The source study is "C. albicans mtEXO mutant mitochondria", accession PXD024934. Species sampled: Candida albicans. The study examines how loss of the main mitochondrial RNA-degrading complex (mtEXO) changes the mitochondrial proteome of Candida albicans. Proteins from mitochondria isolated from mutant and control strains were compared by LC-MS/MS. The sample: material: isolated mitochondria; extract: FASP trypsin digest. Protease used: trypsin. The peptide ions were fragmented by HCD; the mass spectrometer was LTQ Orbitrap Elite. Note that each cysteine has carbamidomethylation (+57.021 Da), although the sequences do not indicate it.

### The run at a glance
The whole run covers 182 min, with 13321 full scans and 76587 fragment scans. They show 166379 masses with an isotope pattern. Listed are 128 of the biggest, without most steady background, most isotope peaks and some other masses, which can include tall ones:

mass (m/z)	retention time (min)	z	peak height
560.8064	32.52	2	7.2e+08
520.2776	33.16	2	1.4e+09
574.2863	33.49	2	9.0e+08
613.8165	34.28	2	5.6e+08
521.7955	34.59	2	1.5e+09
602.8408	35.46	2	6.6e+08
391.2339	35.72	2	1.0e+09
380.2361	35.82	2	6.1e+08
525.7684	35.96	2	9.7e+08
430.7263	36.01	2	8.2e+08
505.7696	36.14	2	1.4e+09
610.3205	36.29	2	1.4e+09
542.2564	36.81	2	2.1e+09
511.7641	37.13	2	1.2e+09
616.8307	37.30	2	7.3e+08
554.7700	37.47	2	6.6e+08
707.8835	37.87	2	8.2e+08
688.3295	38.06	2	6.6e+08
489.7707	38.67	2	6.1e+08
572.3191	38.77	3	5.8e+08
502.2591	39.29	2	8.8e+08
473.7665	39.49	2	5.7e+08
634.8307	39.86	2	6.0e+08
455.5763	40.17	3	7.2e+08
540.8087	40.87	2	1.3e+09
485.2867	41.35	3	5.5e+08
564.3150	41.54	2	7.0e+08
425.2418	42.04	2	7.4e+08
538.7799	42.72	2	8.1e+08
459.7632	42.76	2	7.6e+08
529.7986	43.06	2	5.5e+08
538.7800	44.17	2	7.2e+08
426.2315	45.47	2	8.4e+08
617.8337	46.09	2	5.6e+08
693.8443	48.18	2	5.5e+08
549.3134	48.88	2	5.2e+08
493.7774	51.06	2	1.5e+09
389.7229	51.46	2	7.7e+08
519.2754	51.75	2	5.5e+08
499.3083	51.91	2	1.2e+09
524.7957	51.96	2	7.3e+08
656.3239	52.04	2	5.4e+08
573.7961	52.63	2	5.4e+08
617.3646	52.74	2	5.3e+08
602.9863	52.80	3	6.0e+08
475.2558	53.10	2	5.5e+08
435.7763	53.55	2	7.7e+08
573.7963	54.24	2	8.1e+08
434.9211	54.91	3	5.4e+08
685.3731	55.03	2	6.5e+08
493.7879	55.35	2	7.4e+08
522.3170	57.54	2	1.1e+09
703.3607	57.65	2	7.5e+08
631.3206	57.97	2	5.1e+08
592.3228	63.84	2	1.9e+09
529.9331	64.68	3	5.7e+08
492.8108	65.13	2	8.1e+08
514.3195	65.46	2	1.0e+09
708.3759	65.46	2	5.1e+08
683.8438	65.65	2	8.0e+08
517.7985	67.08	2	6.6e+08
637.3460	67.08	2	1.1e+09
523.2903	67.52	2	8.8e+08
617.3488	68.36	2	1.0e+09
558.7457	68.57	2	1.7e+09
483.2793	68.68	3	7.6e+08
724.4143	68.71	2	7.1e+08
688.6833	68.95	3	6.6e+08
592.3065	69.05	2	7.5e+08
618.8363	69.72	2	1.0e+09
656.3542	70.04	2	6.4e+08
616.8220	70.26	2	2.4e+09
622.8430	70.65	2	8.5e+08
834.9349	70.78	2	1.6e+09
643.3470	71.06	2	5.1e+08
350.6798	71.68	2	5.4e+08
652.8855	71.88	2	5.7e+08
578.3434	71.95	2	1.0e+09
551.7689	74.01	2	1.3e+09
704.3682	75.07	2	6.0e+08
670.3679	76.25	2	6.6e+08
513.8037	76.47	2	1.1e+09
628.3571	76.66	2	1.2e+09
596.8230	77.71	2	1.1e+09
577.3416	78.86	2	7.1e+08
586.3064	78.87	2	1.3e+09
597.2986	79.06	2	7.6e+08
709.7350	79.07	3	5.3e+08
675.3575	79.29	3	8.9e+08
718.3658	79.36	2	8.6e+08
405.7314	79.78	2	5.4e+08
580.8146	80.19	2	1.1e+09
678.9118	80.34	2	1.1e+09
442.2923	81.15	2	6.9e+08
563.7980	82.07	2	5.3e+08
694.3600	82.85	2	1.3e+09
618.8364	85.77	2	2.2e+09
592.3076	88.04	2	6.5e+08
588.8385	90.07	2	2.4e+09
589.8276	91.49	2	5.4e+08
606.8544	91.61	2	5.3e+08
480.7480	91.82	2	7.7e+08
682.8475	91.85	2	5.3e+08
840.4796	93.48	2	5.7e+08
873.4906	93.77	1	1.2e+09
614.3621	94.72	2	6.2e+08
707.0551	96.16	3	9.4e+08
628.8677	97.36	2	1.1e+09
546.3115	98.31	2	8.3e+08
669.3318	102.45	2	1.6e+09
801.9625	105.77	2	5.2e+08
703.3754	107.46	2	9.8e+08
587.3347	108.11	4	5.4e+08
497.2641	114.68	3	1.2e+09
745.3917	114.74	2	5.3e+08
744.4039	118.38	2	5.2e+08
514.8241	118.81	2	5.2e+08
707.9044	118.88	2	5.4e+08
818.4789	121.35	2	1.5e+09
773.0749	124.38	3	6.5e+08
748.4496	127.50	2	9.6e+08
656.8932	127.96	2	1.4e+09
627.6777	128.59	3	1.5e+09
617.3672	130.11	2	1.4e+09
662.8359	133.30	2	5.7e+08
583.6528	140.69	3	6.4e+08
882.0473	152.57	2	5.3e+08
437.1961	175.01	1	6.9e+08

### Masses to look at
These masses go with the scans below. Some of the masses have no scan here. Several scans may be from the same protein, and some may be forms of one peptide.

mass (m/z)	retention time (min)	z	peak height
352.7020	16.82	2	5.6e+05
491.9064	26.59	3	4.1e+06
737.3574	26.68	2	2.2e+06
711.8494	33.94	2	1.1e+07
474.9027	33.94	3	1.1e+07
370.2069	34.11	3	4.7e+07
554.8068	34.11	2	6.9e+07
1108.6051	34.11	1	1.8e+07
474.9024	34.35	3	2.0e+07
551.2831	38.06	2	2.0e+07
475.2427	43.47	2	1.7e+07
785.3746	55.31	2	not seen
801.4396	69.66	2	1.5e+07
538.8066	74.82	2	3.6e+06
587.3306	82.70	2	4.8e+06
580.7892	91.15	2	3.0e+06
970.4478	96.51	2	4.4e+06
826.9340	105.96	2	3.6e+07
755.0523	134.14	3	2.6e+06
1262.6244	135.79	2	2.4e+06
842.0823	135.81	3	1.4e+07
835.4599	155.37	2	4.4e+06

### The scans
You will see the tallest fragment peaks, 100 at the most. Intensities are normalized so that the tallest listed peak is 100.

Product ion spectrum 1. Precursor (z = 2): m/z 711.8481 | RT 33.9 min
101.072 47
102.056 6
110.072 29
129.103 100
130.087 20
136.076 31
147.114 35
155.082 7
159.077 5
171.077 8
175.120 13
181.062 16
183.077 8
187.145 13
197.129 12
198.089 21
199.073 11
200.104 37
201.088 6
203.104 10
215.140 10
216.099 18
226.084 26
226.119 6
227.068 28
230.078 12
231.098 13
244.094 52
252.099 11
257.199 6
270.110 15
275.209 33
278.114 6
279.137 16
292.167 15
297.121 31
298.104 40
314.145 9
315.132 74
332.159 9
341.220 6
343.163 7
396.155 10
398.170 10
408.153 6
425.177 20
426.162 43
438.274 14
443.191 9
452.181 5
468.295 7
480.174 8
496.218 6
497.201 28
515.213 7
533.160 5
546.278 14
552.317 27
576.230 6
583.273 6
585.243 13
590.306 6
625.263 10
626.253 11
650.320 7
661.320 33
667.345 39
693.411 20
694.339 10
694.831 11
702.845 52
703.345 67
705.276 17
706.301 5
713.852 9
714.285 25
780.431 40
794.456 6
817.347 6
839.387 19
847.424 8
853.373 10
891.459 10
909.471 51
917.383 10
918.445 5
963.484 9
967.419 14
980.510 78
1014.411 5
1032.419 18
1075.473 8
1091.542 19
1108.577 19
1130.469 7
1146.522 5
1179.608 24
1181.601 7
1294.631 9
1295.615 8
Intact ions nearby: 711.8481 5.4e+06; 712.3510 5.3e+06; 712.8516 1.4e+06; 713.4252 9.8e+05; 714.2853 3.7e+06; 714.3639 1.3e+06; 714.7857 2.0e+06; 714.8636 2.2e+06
Labelled peaks: 101.072 is a1; 102.056 is Imm-E; 129.103 is y1-18; 130.087 is y1-17; 136.076 is Imm-Y; 147.114 is y1; 183.077 is AE-18 internal; 200.104 is AQ internal; 201.088 is AE internal; 216.099 is a2; 226.084 is b2-18; 227.068 is b2-17; 230.078 is DN internal; 244.094 is b2; 257.199 is y2-18; 275.209 is y2; 278.114 is NY internal; 292.167 is YK internal; 297.121 is b3-18; 298.104 is b3-17; 315.132 is b3; 343.163 is IDN internal; 425.177 is b4-18; 426.162 is b4-17; 438.274 is y3; 443.191 is b4; 496.218 is b5-18; 497.201 is b5-17; 546.278 is y9-17(2+); 552.317 is y4; 590.306 is y10(2+); 625.263 is b6-18; 650.320 is y5-17; 667.345 is y5; 702.845 is precursor-18(2+); 703.345 is precursor-18(2+) M+1; 780.431 is y6; 853.373 is b8-18; 891.459 is y7-18; 909.471 is y7; 963.484 is y8-17; 967.419 is b9-18; 980.510 is y8; 1091.542 is y9-17; 1108.577 is y9; 1179.608 is y10; 1294.631 is y11
Top hit: QDAQAEIDNYKK
Chance of being right: 0.99
Protein: V-type proton ATPase subunit G (VMA10, Q59U85)

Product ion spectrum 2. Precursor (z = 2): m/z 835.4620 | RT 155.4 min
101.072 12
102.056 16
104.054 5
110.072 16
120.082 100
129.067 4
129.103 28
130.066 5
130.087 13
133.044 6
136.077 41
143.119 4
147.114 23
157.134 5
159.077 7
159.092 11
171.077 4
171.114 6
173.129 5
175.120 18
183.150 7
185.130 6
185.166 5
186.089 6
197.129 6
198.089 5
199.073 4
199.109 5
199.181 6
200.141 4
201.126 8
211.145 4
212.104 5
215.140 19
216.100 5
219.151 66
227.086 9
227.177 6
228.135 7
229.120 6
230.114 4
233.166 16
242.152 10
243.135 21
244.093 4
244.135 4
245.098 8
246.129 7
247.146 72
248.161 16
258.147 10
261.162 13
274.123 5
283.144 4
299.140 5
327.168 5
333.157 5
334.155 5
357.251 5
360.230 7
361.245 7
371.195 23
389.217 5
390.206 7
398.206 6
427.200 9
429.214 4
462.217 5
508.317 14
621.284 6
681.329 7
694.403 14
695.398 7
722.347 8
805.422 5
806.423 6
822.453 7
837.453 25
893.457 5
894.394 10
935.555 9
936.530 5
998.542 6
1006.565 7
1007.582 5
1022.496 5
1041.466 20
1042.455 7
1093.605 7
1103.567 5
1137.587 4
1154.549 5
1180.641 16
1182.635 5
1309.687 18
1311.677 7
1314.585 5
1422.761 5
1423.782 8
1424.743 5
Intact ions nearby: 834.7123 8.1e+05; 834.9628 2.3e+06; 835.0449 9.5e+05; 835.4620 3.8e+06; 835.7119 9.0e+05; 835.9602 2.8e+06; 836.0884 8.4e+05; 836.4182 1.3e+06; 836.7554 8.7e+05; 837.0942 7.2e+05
Labelled peaks: 101.072 is Imm-Q; 102.056 is Imm-E; 120.082 is Imm-F; 129.103 is y1-18; 130.087 is y1-17; 147.114 is y1; 159.092 is Imm-W; 219.151 is a2; 247.146 is b2; 248.161 is y2; 360.230 is b3; 361.245 is y3; 390.206 is FIE internal; 462.217 is QWF internal; 508.317 is y4; 694.403 is y5; 805.422 is y6-17; 806.423 is y6-17 M+1; 822.453 is y6; 1006.565 is y8; 1093.605 is y9; 1180.641 is y10; 1309.687 is y11; 1422.761 is y12
Top hit: VFIESSALQWFITK as its M+1 isotope
Chance of being right: 0.90
Protein: Large ribosomal subunit protein uL4m (YML6, A0A1D8PQQ9)

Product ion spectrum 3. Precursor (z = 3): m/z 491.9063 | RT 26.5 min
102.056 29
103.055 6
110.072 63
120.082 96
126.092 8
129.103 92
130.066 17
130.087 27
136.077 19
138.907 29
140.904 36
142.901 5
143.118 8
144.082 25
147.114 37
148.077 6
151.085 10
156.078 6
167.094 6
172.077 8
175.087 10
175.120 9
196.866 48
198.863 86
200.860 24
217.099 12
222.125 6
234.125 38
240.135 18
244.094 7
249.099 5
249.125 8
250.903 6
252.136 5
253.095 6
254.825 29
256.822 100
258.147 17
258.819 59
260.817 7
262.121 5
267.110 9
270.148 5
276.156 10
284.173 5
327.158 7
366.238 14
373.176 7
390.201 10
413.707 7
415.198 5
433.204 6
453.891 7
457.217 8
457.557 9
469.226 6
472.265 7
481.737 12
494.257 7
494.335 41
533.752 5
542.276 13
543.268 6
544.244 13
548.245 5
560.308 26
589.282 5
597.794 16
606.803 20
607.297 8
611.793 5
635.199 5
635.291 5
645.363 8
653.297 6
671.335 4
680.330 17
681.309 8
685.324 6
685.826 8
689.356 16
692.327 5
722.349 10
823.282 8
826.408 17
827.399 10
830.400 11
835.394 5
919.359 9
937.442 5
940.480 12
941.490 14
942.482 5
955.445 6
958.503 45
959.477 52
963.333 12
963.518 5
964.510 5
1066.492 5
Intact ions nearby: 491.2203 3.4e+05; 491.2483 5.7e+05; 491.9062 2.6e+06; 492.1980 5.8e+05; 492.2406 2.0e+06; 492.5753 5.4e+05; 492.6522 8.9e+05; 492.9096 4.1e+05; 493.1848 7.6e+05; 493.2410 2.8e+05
Labelled peaks: 102.056 is Imm-E; 110.072 is Imm-H; 120.082 is Imm-F; 129.103 is y1-18; 130.066 is y2-17(2+); 130.087 is y1-17; 147.114 is y1; 234.125 is a2; 258.147 is y2-18; 262.121 is b2; 276.156 is y2; 373.176 is y3-17; 390.201 is y3; 413.707 is y7(2+); 453.891 is y11(3+); 469.226 is y8-18(2+); 533.752 is b9-18(2+); 542.276 is y9(2+); 560.308 is y5; 597.794 is y10-18(2+); 606.803 is y10(2+); 671.335 is y6-18; 680.330 is y11(2+); 689.356 is y6; 826.408 is y7; 937.442 is y8-18; 955.445 is y8; 1066.492 is b9-18
Top hit: NFEKEHEGLNEK
Chance of being right: 0.99
Protein: V-type proton ATPase subunit G (VMA10, Q59U85)

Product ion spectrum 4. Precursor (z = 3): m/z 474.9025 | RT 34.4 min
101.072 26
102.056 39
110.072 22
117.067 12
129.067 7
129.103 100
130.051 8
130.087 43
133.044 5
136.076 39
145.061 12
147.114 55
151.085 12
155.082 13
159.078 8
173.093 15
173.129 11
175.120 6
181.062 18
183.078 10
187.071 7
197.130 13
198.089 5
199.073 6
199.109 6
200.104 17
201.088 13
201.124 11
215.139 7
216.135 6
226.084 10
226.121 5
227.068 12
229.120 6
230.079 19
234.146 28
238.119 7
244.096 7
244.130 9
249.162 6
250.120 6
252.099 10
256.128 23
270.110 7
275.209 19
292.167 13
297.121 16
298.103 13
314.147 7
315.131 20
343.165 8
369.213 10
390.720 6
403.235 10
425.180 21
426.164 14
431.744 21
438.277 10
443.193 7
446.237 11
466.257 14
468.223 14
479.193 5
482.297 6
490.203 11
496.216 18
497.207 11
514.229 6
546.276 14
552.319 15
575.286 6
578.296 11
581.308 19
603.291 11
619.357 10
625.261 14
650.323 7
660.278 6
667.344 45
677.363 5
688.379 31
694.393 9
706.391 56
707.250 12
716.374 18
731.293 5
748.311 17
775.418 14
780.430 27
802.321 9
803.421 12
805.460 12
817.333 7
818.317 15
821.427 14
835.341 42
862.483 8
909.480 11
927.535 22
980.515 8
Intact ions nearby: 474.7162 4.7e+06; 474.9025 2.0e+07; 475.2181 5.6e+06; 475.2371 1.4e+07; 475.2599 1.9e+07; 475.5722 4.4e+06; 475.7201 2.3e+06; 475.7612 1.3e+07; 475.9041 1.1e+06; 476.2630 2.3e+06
Same neutral mass as scan 1, in a different charge state and at about the same time. Recurring here: that scan's y1, y2, y3, y4, y5, y6, y7 and y8.
Labelled peaks: 101.072 is a1; 102.056 is Imm-E; 129.103 is y1-18; 130.087 is y1-17; 136.076 is Imm-Y; 147.114 is y1; 226.084 is b2-18; 227.068 is b2-17; 244.096 is b2; 275.209 is y2; 297.121 is b3-18; 298.103 is b3-17; 315.131 is b3; 343.165 is IDN internal; 390.720 is y6(2+); 425.180 is b4-18; 426.164 is b4-17; 438.277 is y3; 443.193 is b4; 446.237 is y7-18(2+); 496.216 is b5-18; 497.207 is b5-17; 514.229 is b5; 546.276 is y9-17(2+); 552.319 is y4; 581.308 is y10-18(2+); 625.261 is b6-18; 650.323 is y5-17; 667.344 is y5; 780.430 is y6; 909.480 is y7; 980.515 is y8
Top hit: QDAQAEIDNYKK
Chance of being right: 0.99
Protein: V-type proton ATPase subunit G (VMA10, Q59U85)

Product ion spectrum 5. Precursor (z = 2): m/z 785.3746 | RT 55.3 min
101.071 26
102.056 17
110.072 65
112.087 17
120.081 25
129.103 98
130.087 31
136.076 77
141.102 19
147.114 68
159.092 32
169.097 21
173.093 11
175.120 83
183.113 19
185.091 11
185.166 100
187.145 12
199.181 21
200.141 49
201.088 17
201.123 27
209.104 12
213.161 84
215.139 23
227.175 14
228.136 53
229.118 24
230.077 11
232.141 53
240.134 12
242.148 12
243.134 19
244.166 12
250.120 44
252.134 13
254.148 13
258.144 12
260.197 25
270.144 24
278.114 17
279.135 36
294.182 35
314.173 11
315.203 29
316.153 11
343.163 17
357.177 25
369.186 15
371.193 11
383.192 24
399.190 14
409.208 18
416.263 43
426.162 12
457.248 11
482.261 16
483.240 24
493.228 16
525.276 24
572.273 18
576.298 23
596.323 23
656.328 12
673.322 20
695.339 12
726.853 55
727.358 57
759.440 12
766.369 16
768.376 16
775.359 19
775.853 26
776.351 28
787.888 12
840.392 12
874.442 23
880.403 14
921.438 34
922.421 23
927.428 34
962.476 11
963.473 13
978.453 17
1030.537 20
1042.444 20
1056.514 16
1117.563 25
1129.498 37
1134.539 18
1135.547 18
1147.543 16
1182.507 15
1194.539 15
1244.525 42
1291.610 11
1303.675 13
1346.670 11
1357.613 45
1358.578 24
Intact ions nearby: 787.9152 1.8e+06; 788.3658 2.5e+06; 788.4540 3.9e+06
Labelled peaks: 102.056 is Imm-E; 110.072 is Imm-H; 112.087 is Imm-R-17; 175.120 is y1; 185.166 is a2; 213.161 is b2; 228.136 is LGG internal; 232.141 is y2; 316.153 is LDS internal; 343.163 is DLGG internal; 483.240 is y5; 596.323 is y6; 840.392 is y8; 927.428 is y9; 1042.444 is y10; 1129.498 is y11; 1244.525 is y12; 1357.613 is y13
Top hit: LVLDSDSEDLGGHGR
Chance of being right: 0.90
Protein: 1,4-alpha-glucan-branching enzyme (GLC3, A0A1D8PQ59)

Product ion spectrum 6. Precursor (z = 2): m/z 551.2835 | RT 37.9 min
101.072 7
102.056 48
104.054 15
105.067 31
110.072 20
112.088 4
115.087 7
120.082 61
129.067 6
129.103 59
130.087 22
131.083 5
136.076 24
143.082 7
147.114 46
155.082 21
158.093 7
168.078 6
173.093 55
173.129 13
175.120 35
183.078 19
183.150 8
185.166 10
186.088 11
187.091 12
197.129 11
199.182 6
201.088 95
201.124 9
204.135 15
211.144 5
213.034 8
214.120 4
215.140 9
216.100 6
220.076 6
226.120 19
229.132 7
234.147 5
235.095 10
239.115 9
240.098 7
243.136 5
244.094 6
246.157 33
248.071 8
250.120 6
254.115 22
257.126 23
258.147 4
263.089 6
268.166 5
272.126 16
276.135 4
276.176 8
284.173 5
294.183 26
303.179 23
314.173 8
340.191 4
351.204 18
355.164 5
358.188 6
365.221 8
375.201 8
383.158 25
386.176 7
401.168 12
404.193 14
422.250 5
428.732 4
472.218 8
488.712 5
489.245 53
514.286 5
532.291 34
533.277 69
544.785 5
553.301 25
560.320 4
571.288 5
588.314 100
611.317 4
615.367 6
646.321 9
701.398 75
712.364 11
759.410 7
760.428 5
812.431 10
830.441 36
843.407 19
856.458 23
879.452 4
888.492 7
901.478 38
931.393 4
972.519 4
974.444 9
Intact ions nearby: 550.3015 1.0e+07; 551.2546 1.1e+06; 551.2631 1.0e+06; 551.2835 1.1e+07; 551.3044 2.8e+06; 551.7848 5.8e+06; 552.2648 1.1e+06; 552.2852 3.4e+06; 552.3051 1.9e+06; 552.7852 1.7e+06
Labelled peaks: 102.056 is a1; 112.088 is Imm-R-17; 115.087 is AA-28 internal; 143.082 is AA internal; 158.093 is y1-17; 173.093 is a2; 175.120 is y1; 183.078 is b2-18; 201.088 is b2; 214.120 is VN internal; 215.140 is EI-28 internal; 216.100 is NE-28 internal; 229.132 is y2-17; 243.136 is EI internal; 244.094 is NE internal; 246.157 is y2; 254.115 is b3-18; 272.126 is b3; 314.173 is AEI internal; 351.204 is y6(2+); 375.201 is y3; 383.158 is b4-18; 401.168 is b4; 472.218 is y4-17; 489.245 is y4; 571.288 is y5-17; 588.314 is y5; 701.398 is y6; 812.431 is y7-18; 830.441 is y7; 901.478 is y8; 972.519 is y9
Top hit: EAAEIVNEAR
Chance of being right: 0.99
Protein: V-type proton ATPase subunit G (VMA10, Q59U85)

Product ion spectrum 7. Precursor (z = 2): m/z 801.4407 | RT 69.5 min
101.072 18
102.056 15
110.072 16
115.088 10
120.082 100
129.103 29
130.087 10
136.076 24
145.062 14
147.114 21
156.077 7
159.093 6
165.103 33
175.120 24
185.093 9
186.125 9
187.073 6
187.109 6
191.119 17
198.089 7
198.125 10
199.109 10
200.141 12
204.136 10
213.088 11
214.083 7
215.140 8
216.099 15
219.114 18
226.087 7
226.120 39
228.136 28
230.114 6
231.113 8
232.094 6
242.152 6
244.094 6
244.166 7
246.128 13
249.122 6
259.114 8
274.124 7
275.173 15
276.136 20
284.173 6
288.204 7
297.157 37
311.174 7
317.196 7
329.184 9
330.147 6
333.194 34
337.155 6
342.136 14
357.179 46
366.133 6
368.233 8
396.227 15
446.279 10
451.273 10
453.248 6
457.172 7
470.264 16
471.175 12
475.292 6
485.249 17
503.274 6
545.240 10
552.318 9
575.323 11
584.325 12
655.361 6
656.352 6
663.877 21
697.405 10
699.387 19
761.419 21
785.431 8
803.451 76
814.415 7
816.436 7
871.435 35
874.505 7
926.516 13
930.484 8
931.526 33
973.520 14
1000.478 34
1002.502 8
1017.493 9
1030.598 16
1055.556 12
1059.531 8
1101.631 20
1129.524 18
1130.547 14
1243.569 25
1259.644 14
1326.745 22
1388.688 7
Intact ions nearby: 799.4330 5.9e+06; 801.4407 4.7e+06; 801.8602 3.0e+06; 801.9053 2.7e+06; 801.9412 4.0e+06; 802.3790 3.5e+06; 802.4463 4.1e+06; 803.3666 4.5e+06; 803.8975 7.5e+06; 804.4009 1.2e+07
Labelled peaks: 101.072 is Imm-Q; 120.082 is Imm-F; 129.103 is y1-18; 130.087 is y1-17; 147.114 is y1; 186.125 is y2-18; 187.109 is y2-17; 204.136 is y2; 228.136 is AVG internal; 275.173 is y3; 276.136 is b2; 297.157 is PQA internal; 311.174 is QTV-18 internal; 329.184 is QTV internal; 396.227 is PQAV internal; 453.248 is PQAVG internal; 475.292 is y5; 655.361 is y14-17(2+); 663.877 is y14(2+); 761.419 is y8; 874.505 is y9; 931.526 is y10; 1030.598 is y11; 1101.631 is y12; 1326.745 is y14
Top hit: FQPQAVGIGTQTVAGK
Chance of being right: 0.99
Protein: DNA damage-inducible protein 1 (DDI1, A0A1D8PFX6)

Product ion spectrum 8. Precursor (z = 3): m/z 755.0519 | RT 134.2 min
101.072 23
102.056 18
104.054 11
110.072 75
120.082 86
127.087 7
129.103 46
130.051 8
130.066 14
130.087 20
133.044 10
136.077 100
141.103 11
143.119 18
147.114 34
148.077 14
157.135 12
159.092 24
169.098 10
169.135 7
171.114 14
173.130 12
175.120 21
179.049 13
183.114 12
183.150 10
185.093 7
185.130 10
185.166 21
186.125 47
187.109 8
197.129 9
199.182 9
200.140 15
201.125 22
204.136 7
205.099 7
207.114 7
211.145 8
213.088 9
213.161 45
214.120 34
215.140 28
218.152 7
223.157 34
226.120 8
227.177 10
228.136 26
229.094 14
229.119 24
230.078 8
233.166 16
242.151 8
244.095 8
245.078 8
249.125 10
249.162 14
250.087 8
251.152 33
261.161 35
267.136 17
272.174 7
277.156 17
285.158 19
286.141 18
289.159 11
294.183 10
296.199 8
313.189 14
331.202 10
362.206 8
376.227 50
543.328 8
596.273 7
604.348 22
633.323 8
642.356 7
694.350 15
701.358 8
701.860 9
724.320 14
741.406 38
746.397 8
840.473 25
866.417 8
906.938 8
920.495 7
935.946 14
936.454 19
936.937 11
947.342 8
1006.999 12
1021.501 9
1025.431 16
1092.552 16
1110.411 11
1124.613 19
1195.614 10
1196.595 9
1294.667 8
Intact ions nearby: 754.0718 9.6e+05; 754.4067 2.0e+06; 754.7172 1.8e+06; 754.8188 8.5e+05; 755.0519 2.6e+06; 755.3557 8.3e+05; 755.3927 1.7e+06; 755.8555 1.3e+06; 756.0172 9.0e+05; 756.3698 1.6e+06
Labelled peaks: 101.072 is Imm-Q; 102.056 is Imm-E; 110.072 is Imm-H; 159.092 is Imm-W; 175.120 is y1; 223.157 is a2; 251.152 is b2; 289.159 is y2; 362.206 is y6-18(2+); 596.273 is b5; 604.348 is y5; 724.320 is b6; 741.406 is y6; 840.473 is y7; 1025.431 is b8; 1124.613 is y10
Top hit: HLTDEQWDLGNIVHTLTNR as its M+1 isotope
Chance of being right: 0.95
Protein: 1,4-alpha-glucan-branching enzyme (GLC3, A0A1D8PQ59)

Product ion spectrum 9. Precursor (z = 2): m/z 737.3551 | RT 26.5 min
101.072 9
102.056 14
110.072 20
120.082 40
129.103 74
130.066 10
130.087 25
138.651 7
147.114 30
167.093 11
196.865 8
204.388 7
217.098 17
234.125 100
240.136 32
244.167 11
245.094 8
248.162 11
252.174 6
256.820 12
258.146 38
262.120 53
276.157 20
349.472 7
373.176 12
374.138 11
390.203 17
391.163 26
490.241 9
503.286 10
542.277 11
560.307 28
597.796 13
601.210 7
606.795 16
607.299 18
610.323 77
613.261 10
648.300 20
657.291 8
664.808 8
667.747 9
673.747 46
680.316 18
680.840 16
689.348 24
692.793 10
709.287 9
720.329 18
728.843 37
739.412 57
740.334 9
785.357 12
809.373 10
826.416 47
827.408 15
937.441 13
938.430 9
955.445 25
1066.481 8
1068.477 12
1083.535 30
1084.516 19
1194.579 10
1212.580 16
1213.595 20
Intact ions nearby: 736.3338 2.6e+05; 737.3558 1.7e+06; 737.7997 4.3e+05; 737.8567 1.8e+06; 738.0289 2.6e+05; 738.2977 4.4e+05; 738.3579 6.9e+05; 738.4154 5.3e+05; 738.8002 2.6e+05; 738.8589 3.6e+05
The same neutral mass as scan 3, at another charge and at about the same time. Shared peaks include that scan's y2, y3, y5, y6, y7, y8, y9(2+) and y10(2+).
Labelled peaks: 102.056 is Imm-E; 110.072 is Imm-H; 120.082 is Imm-F; 129.103 is y1-18; 130.087 is y1-17; 147.114 is y1; 234.125 is a2; 245.094 is b2-17; 258.146 is y2-18; 262.120 is b2; 276.157 is y2; 373.176 is y3-17; 374.138 is b3-17; 390.203 is y3; 391.163 is b3; 503.286 is y4; 542.277 is y9(2+); 560.307 is y5; 597.796 is y10-18(2+); 606.795 is y10(2+); 607.299 is y10(2+) M+1; 648.300 is b5; 689.348 is y6; 728.843 is precursor-17(2+); 785.357 is b6; 809.373 is y7-17; 826.416 is y7; 937.441 is y8-18; 938.430 is y8-17; 955.445 is y8; 1066.481 is b9-18; 1083.535 is y9; 1084.516 is b9; 1194.579 is y10-18; 1212.580 is y10
Top hit: NFEKEHEGLNEK
Chance of being right: 0.99
Protein: V-type proton ATPase subunit G (VMA10, Q59U85)

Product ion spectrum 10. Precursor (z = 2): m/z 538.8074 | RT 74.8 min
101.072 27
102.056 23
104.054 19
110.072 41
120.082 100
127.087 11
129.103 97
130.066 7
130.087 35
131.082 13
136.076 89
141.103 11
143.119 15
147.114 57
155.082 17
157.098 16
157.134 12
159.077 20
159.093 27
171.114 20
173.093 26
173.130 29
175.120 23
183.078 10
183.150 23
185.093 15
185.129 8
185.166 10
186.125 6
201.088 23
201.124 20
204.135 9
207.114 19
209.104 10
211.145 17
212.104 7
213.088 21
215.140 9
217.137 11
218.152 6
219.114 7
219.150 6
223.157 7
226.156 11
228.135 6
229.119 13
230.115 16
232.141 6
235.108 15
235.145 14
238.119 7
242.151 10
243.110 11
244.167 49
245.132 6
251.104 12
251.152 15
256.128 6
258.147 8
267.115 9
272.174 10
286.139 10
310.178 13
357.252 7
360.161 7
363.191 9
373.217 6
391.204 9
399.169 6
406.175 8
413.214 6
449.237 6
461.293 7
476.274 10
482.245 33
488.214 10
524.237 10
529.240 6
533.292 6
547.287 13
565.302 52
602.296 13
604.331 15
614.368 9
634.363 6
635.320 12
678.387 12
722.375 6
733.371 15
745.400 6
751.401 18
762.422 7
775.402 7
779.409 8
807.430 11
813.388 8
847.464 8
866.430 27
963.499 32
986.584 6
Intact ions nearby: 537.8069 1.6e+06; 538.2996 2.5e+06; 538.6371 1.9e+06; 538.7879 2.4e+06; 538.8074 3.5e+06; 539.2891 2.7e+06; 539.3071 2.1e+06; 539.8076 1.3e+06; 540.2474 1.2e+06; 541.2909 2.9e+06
Labelled peaks: 102.056 is Imm-E; 129.103 is y1-18; 130.087 is y1-17; 136.076 is Imm-Y; 143.119 is a2; 147.114 is y1; 171.114 is b2; 286.139 is GVE internal; 310.178 is y2; 547.287 is y5-18; 565.302 is y5; 678.387 is y6; 807.430 is y7
Top hit: IGVELPGTYK
Chance of being right: 0.99
Protein: 1,4-alpha-glucan-branching enzyme (GLC3, A0A1D8PQ59)
Looks chimeric with: IPDFQLSEK/2 at m/z 538.79, with 211.145 is b2; 363.191 is y3; 476.274 is y4; 604.331 is y5; 751.401 is y6; 866.430 is y7

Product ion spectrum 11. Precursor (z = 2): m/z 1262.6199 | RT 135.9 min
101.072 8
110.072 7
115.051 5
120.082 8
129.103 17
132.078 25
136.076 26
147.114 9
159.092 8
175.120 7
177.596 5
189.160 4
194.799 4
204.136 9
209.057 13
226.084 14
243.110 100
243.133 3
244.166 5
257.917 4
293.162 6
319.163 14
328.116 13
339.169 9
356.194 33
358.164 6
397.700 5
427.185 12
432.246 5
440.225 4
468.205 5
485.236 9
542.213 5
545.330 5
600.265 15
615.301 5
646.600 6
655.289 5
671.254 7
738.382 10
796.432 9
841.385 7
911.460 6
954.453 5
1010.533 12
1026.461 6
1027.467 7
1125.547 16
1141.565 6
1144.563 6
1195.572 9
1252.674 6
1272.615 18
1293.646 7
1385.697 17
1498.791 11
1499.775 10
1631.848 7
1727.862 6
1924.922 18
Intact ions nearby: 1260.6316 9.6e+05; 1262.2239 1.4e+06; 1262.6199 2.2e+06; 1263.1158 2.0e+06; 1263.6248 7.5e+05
Labelled peaks: 101.072 is Imm-Q; 110.072 is Imm-H; 120.082 is Imm-F; 129.103 is y1-18; 147.114 is y1; 204.136 is y2; 226.084 is b2-17; 243.110 is b2; 243.133 is IE internal; 319.163 is y3; 328.116 is DPD internal; 339.169 is b3-17; 356.194 is b3; 358.164 is IED internal; 427.185 is PDDV internal; 432.246 is y4; 468.205 is b4-17; 485.236 is b4; 545.330 is y5; 600.265 is b5; 796.432 is y7; 911.460 is y8; 1010.533 is y9; 1125.547 is y10; 1141.565 is y20(2+); 1272.615 is y11; 1385.697 is y12; 1498.791 is y13
Top hit: NQIEDPDDVILFDVDNHLIDGK
Chance of being right: 0.99
Protein: Tyrosine--tRNA ligase (CAALFM_C601050WA, Q59WU2)

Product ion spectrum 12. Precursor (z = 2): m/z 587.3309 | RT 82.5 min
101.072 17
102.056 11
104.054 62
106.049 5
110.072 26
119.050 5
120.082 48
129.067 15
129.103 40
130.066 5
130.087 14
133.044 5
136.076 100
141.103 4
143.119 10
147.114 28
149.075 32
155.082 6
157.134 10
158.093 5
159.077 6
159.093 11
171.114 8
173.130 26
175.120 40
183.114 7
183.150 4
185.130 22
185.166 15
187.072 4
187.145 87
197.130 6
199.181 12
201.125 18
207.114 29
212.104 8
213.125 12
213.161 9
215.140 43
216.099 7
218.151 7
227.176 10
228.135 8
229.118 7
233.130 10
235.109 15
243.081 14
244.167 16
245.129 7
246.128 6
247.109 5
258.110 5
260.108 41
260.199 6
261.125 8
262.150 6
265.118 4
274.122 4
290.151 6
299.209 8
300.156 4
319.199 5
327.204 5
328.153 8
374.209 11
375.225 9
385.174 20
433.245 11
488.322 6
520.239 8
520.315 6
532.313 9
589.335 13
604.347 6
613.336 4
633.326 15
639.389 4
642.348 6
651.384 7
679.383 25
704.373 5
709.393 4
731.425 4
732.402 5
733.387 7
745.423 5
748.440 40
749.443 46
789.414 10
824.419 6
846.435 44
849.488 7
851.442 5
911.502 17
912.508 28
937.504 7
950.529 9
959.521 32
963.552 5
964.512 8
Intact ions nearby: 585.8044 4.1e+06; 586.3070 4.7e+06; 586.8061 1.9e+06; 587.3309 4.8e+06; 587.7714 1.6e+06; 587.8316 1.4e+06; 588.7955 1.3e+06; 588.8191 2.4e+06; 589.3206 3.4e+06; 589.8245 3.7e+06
Labelled peaks: 102.056 is Imm-E; 158.093 is y1-17; 175.120 is y1; 187.145 is a2; 197.130 is b2-18; 215.140 is b2; 228.135 is LGG internal; 290.151 is y2; 327.204 is LGGV internal; 520.239 is y4; 633.326 is y5; 789.414 is y7; 846.435 is y8; 959.521 is y9
Top hit: TLLGGVITEDR
Chance of being right: 0.99
Protein: FK506-binding protein 3 (FPR3, Q59VR3)

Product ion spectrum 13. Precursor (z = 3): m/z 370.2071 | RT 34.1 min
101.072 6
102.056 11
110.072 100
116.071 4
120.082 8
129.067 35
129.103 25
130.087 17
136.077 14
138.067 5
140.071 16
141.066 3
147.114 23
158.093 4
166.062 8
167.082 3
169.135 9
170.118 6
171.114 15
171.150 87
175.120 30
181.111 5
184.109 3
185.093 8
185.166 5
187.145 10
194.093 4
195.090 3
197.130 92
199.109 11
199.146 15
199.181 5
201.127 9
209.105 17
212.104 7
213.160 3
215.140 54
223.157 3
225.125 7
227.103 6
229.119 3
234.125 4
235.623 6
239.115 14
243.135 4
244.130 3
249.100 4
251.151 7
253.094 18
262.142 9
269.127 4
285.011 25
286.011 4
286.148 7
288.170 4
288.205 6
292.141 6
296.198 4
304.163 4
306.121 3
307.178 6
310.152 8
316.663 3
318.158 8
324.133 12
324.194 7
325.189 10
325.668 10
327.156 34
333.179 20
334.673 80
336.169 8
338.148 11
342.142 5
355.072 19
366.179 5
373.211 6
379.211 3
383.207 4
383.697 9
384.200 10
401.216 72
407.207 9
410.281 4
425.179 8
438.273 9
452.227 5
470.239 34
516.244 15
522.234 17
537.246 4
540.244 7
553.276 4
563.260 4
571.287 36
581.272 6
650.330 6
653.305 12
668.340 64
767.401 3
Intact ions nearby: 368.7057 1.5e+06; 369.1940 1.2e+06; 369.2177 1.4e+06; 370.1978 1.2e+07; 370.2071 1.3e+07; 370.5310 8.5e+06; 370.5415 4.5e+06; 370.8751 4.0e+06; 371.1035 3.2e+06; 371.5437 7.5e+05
Labelled peaks: 102.056 is a1; 110.072 is Imm-H; 129.103 is y1-18; 130.087 is y1-17; 147.114 is y1; 215.140 is a2; 225.125 is b2-18; 235.623 is y4(2+); 243.135 is b2; 244.130 is y2-18; 262.142 is y2; 286.148 is y5(2+); 292.141 is THA-18 internal; 296.198 is VVP internal; 310.152 is THA internal; 318.158 is PTH-18 internal; 324.133 is HAD internal; 324.194 is b3-18; 325.668 is y6-18(2+); 333.179 is y3; 334.673 is y6(2+); 336.169 is PTH internal; 407.207 is PTHA internal; 425.179 is THAD internal; 452.227 is y4-18; 470.239 is y4; 522.234 is PTHAD internal; 553.276 is y5-18; 571.287 is y5; 650.330 is y6-18; 668.340 is y6
Top hit: EIVVPTHADK
Chance of being right: 0.99
Protein: NADH-ubiquinone oxidoreductase chain 1 (NAD1, Q9B8D6)

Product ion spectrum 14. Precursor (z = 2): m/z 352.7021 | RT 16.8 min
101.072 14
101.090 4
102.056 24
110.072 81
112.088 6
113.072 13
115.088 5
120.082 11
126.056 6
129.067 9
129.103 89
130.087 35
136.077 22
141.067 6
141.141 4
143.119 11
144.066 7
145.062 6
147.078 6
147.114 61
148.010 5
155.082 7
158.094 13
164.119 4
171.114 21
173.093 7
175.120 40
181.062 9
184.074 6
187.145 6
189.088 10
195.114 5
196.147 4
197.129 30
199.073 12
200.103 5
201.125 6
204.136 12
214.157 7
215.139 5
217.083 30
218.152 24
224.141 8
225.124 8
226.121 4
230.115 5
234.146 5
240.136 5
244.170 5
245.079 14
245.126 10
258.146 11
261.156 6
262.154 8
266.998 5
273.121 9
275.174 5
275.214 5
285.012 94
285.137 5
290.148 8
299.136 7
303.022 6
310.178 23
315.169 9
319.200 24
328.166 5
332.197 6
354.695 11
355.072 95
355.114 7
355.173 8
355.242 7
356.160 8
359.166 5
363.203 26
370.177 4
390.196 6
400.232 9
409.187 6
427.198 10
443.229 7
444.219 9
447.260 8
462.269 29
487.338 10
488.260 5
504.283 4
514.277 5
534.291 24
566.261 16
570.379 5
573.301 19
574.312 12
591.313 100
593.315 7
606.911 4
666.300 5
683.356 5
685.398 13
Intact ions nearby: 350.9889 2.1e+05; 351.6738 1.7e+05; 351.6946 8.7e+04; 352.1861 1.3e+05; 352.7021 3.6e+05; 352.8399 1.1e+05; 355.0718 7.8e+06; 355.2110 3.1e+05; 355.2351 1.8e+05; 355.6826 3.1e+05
Labelled peaks: 129.103 is y1-18; 130.087 is y1-17; 143.119 is a2; 147.114 is y1; 171.114 is b2; 201.125 is y2-17; 218.152 is y2; 230.115 is GAT internal; 240.136 is b3-18; 258.146 is b3; 273.121 is GSGA internal; 315.169 is b4; 319.200 is y3; 447.260 is y5; 534.291 is y6; 573.301 is y7-18; 591.313 is y7
Top hit: IGSGATAK
Chance of being right: 0.99
Protein: FK506-binding protein 3 (FPR3, Q59VR3)

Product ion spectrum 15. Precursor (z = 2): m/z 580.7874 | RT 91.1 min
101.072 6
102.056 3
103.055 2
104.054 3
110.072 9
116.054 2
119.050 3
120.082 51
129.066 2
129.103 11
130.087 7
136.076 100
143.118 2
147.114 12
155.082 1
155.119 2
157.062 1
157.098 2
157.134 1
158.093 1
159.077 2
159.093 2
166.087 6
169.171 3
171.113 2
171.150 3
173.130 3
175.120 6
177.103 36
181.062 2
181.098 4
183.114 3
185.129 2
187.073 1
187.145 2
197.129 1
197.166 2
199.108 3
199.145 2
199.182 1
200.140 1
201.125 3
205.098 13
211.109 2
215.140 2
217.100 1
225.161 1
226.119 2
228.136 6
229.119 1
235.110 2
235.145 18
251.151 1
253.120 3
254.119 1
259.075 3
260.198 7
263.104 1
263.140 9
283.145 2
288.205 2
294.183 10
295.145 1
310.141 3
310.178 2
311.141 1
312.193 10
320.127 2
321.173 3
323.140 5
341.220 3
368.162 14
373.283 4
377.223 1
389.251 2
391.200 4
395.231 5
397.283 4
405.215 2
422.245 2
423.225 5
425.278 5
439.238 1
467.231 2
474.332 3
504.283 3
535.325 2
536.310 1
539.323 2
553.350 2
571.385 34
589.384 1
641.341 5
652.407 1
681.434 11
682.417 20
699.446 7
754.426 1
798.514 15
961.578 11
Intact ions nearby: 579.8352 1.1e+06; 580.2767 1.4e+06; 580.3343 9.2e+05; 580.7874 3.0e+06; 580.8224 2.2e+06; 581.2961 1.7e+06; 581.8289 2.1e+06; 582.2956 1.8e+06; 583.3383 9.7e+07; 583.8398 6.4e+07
Labelled peaks: 104.054 is Imm-M; 120.082 is Imm-F; 129.103 is y1-18; 130.087 is y1-17; 136.076 is Imm-Y; 147.114 is y1; 235.110 is a2; 263.104 is b2; 310.178 is y2; 320.127 is b3; 321.173 is y5(2+); 641.341 is y5
Top hit: FDGVTSMLYK
Chance of being right: 0.90
Protein: 1,4-alpha-glucan-branching enzyme (GLC3, A0A1D8PQ59)

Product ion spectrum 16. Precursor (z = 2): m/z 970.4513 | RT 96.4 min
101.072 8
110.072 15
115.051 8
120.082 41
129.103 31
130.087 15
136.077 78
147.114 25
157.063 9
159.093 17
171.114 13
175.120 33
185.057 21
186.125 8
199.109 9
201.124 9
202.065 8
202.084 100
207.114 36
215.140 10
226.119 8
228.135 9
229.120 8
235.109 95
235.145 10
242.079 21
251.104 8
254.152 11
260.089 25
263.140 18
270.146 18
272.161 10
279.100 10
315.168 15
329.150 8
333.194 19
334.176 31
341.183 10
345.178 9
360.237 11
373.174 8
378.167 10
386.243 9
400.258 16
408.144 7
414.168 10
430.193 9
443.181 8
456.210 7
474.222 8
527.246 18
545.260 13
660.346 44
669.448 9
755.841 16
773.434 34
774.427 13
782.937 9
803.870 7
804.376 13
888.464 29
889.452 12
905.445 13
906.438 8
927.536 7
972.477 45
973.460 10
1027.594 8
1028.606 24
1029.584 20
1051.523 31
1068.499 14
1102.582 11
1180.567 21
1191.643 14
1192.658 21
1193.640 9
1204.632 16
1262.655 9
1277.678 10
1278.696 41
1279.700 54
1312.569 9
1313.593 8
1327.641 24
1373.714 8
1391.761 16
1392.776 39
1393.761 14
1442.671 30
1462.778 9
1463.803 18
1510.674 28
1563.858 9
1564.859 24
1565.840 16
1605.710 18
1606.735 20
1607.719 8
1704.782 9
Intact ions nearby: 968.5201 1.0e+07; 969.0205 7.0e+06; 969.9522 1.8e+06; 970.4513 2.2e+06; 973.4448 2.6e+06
Labelled peaks: nothing assigned
Top hit: unassigned

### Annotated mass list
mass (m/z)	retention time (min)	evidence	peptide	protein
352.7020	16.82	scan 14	IGSGATAK	FPR3
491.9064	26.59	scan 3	NFEKEHEGLNEK	VMA10
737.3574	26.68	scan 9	NFEKEHEGLNEK	VMA10
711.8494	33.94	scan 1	QDAQAEIDNYKK	VMA10
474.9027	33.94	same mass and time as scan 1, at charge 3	QDAQAEIDNYKK	VMA10
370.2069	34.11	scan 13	EIVVPTHADK	NAD1
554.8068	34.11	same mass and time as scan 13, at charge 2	EIVVPTHADK	NAD1
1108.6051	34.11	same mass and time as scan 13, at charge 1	EIVVPTHADK	NAD1
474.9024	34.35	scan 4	QDAQAEIDNYKK	VMA10
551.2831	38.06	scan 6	EAAEIVNEAR	VMA10
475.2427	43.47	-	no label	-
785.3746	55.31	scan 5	LVLDSDSEDLGGHGR	GLC3
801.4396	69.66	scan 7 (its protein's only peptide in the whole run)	FQPQAVGIGTQTVAGK	DDI1 (rests on one peptide)
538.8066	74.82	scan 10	IGVELPGTYK	GLC3
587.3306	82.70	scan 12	TLLGGVITEDR	FPR3
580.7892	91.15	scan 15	FDGVTSMLYK	GLC3
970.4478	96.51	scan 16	no label	-
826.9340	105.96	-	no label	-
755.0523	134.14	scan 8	HLTDEQWDLGNIVHTLTNR as its M+1 isotope	GLC3
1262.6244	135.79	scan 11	NQIEDPDDVILFDVDNHLIDGK	Tyrosine--tRNA ligase (Q59WU2)
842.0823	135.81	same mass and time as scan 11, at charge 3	NQIEDPDDVILFDVDNHLIDGK	Tyrosine--tRNA ligase (Q59WU2)
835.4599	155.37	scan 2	VFIESSALQWFITK as its M+1 isotope	YML6

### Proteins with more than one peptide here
- Scans 1, 3, 4, 6 and 9: 3 peptides of V-type proton ATPase subunit G (VMA10, Q59U85). These scans cover residues 14-23, 35-46 and 54-65 of its 113 residues.
- Scans 5, 8, 10 and 15: 4 peptides of 1,4-alpha-glucan-branching enzyme (GLC3, A0A1D8PQ59). These scans cover residues 342-351, 439-457 and 623-647 of its 684 residues.
- Scans 12 and 14: 2 peptides of FK506-binding protein 3 (FPR3, Q59VR3). These scans cover residues 319-329 and 331-338 of its 426 residues.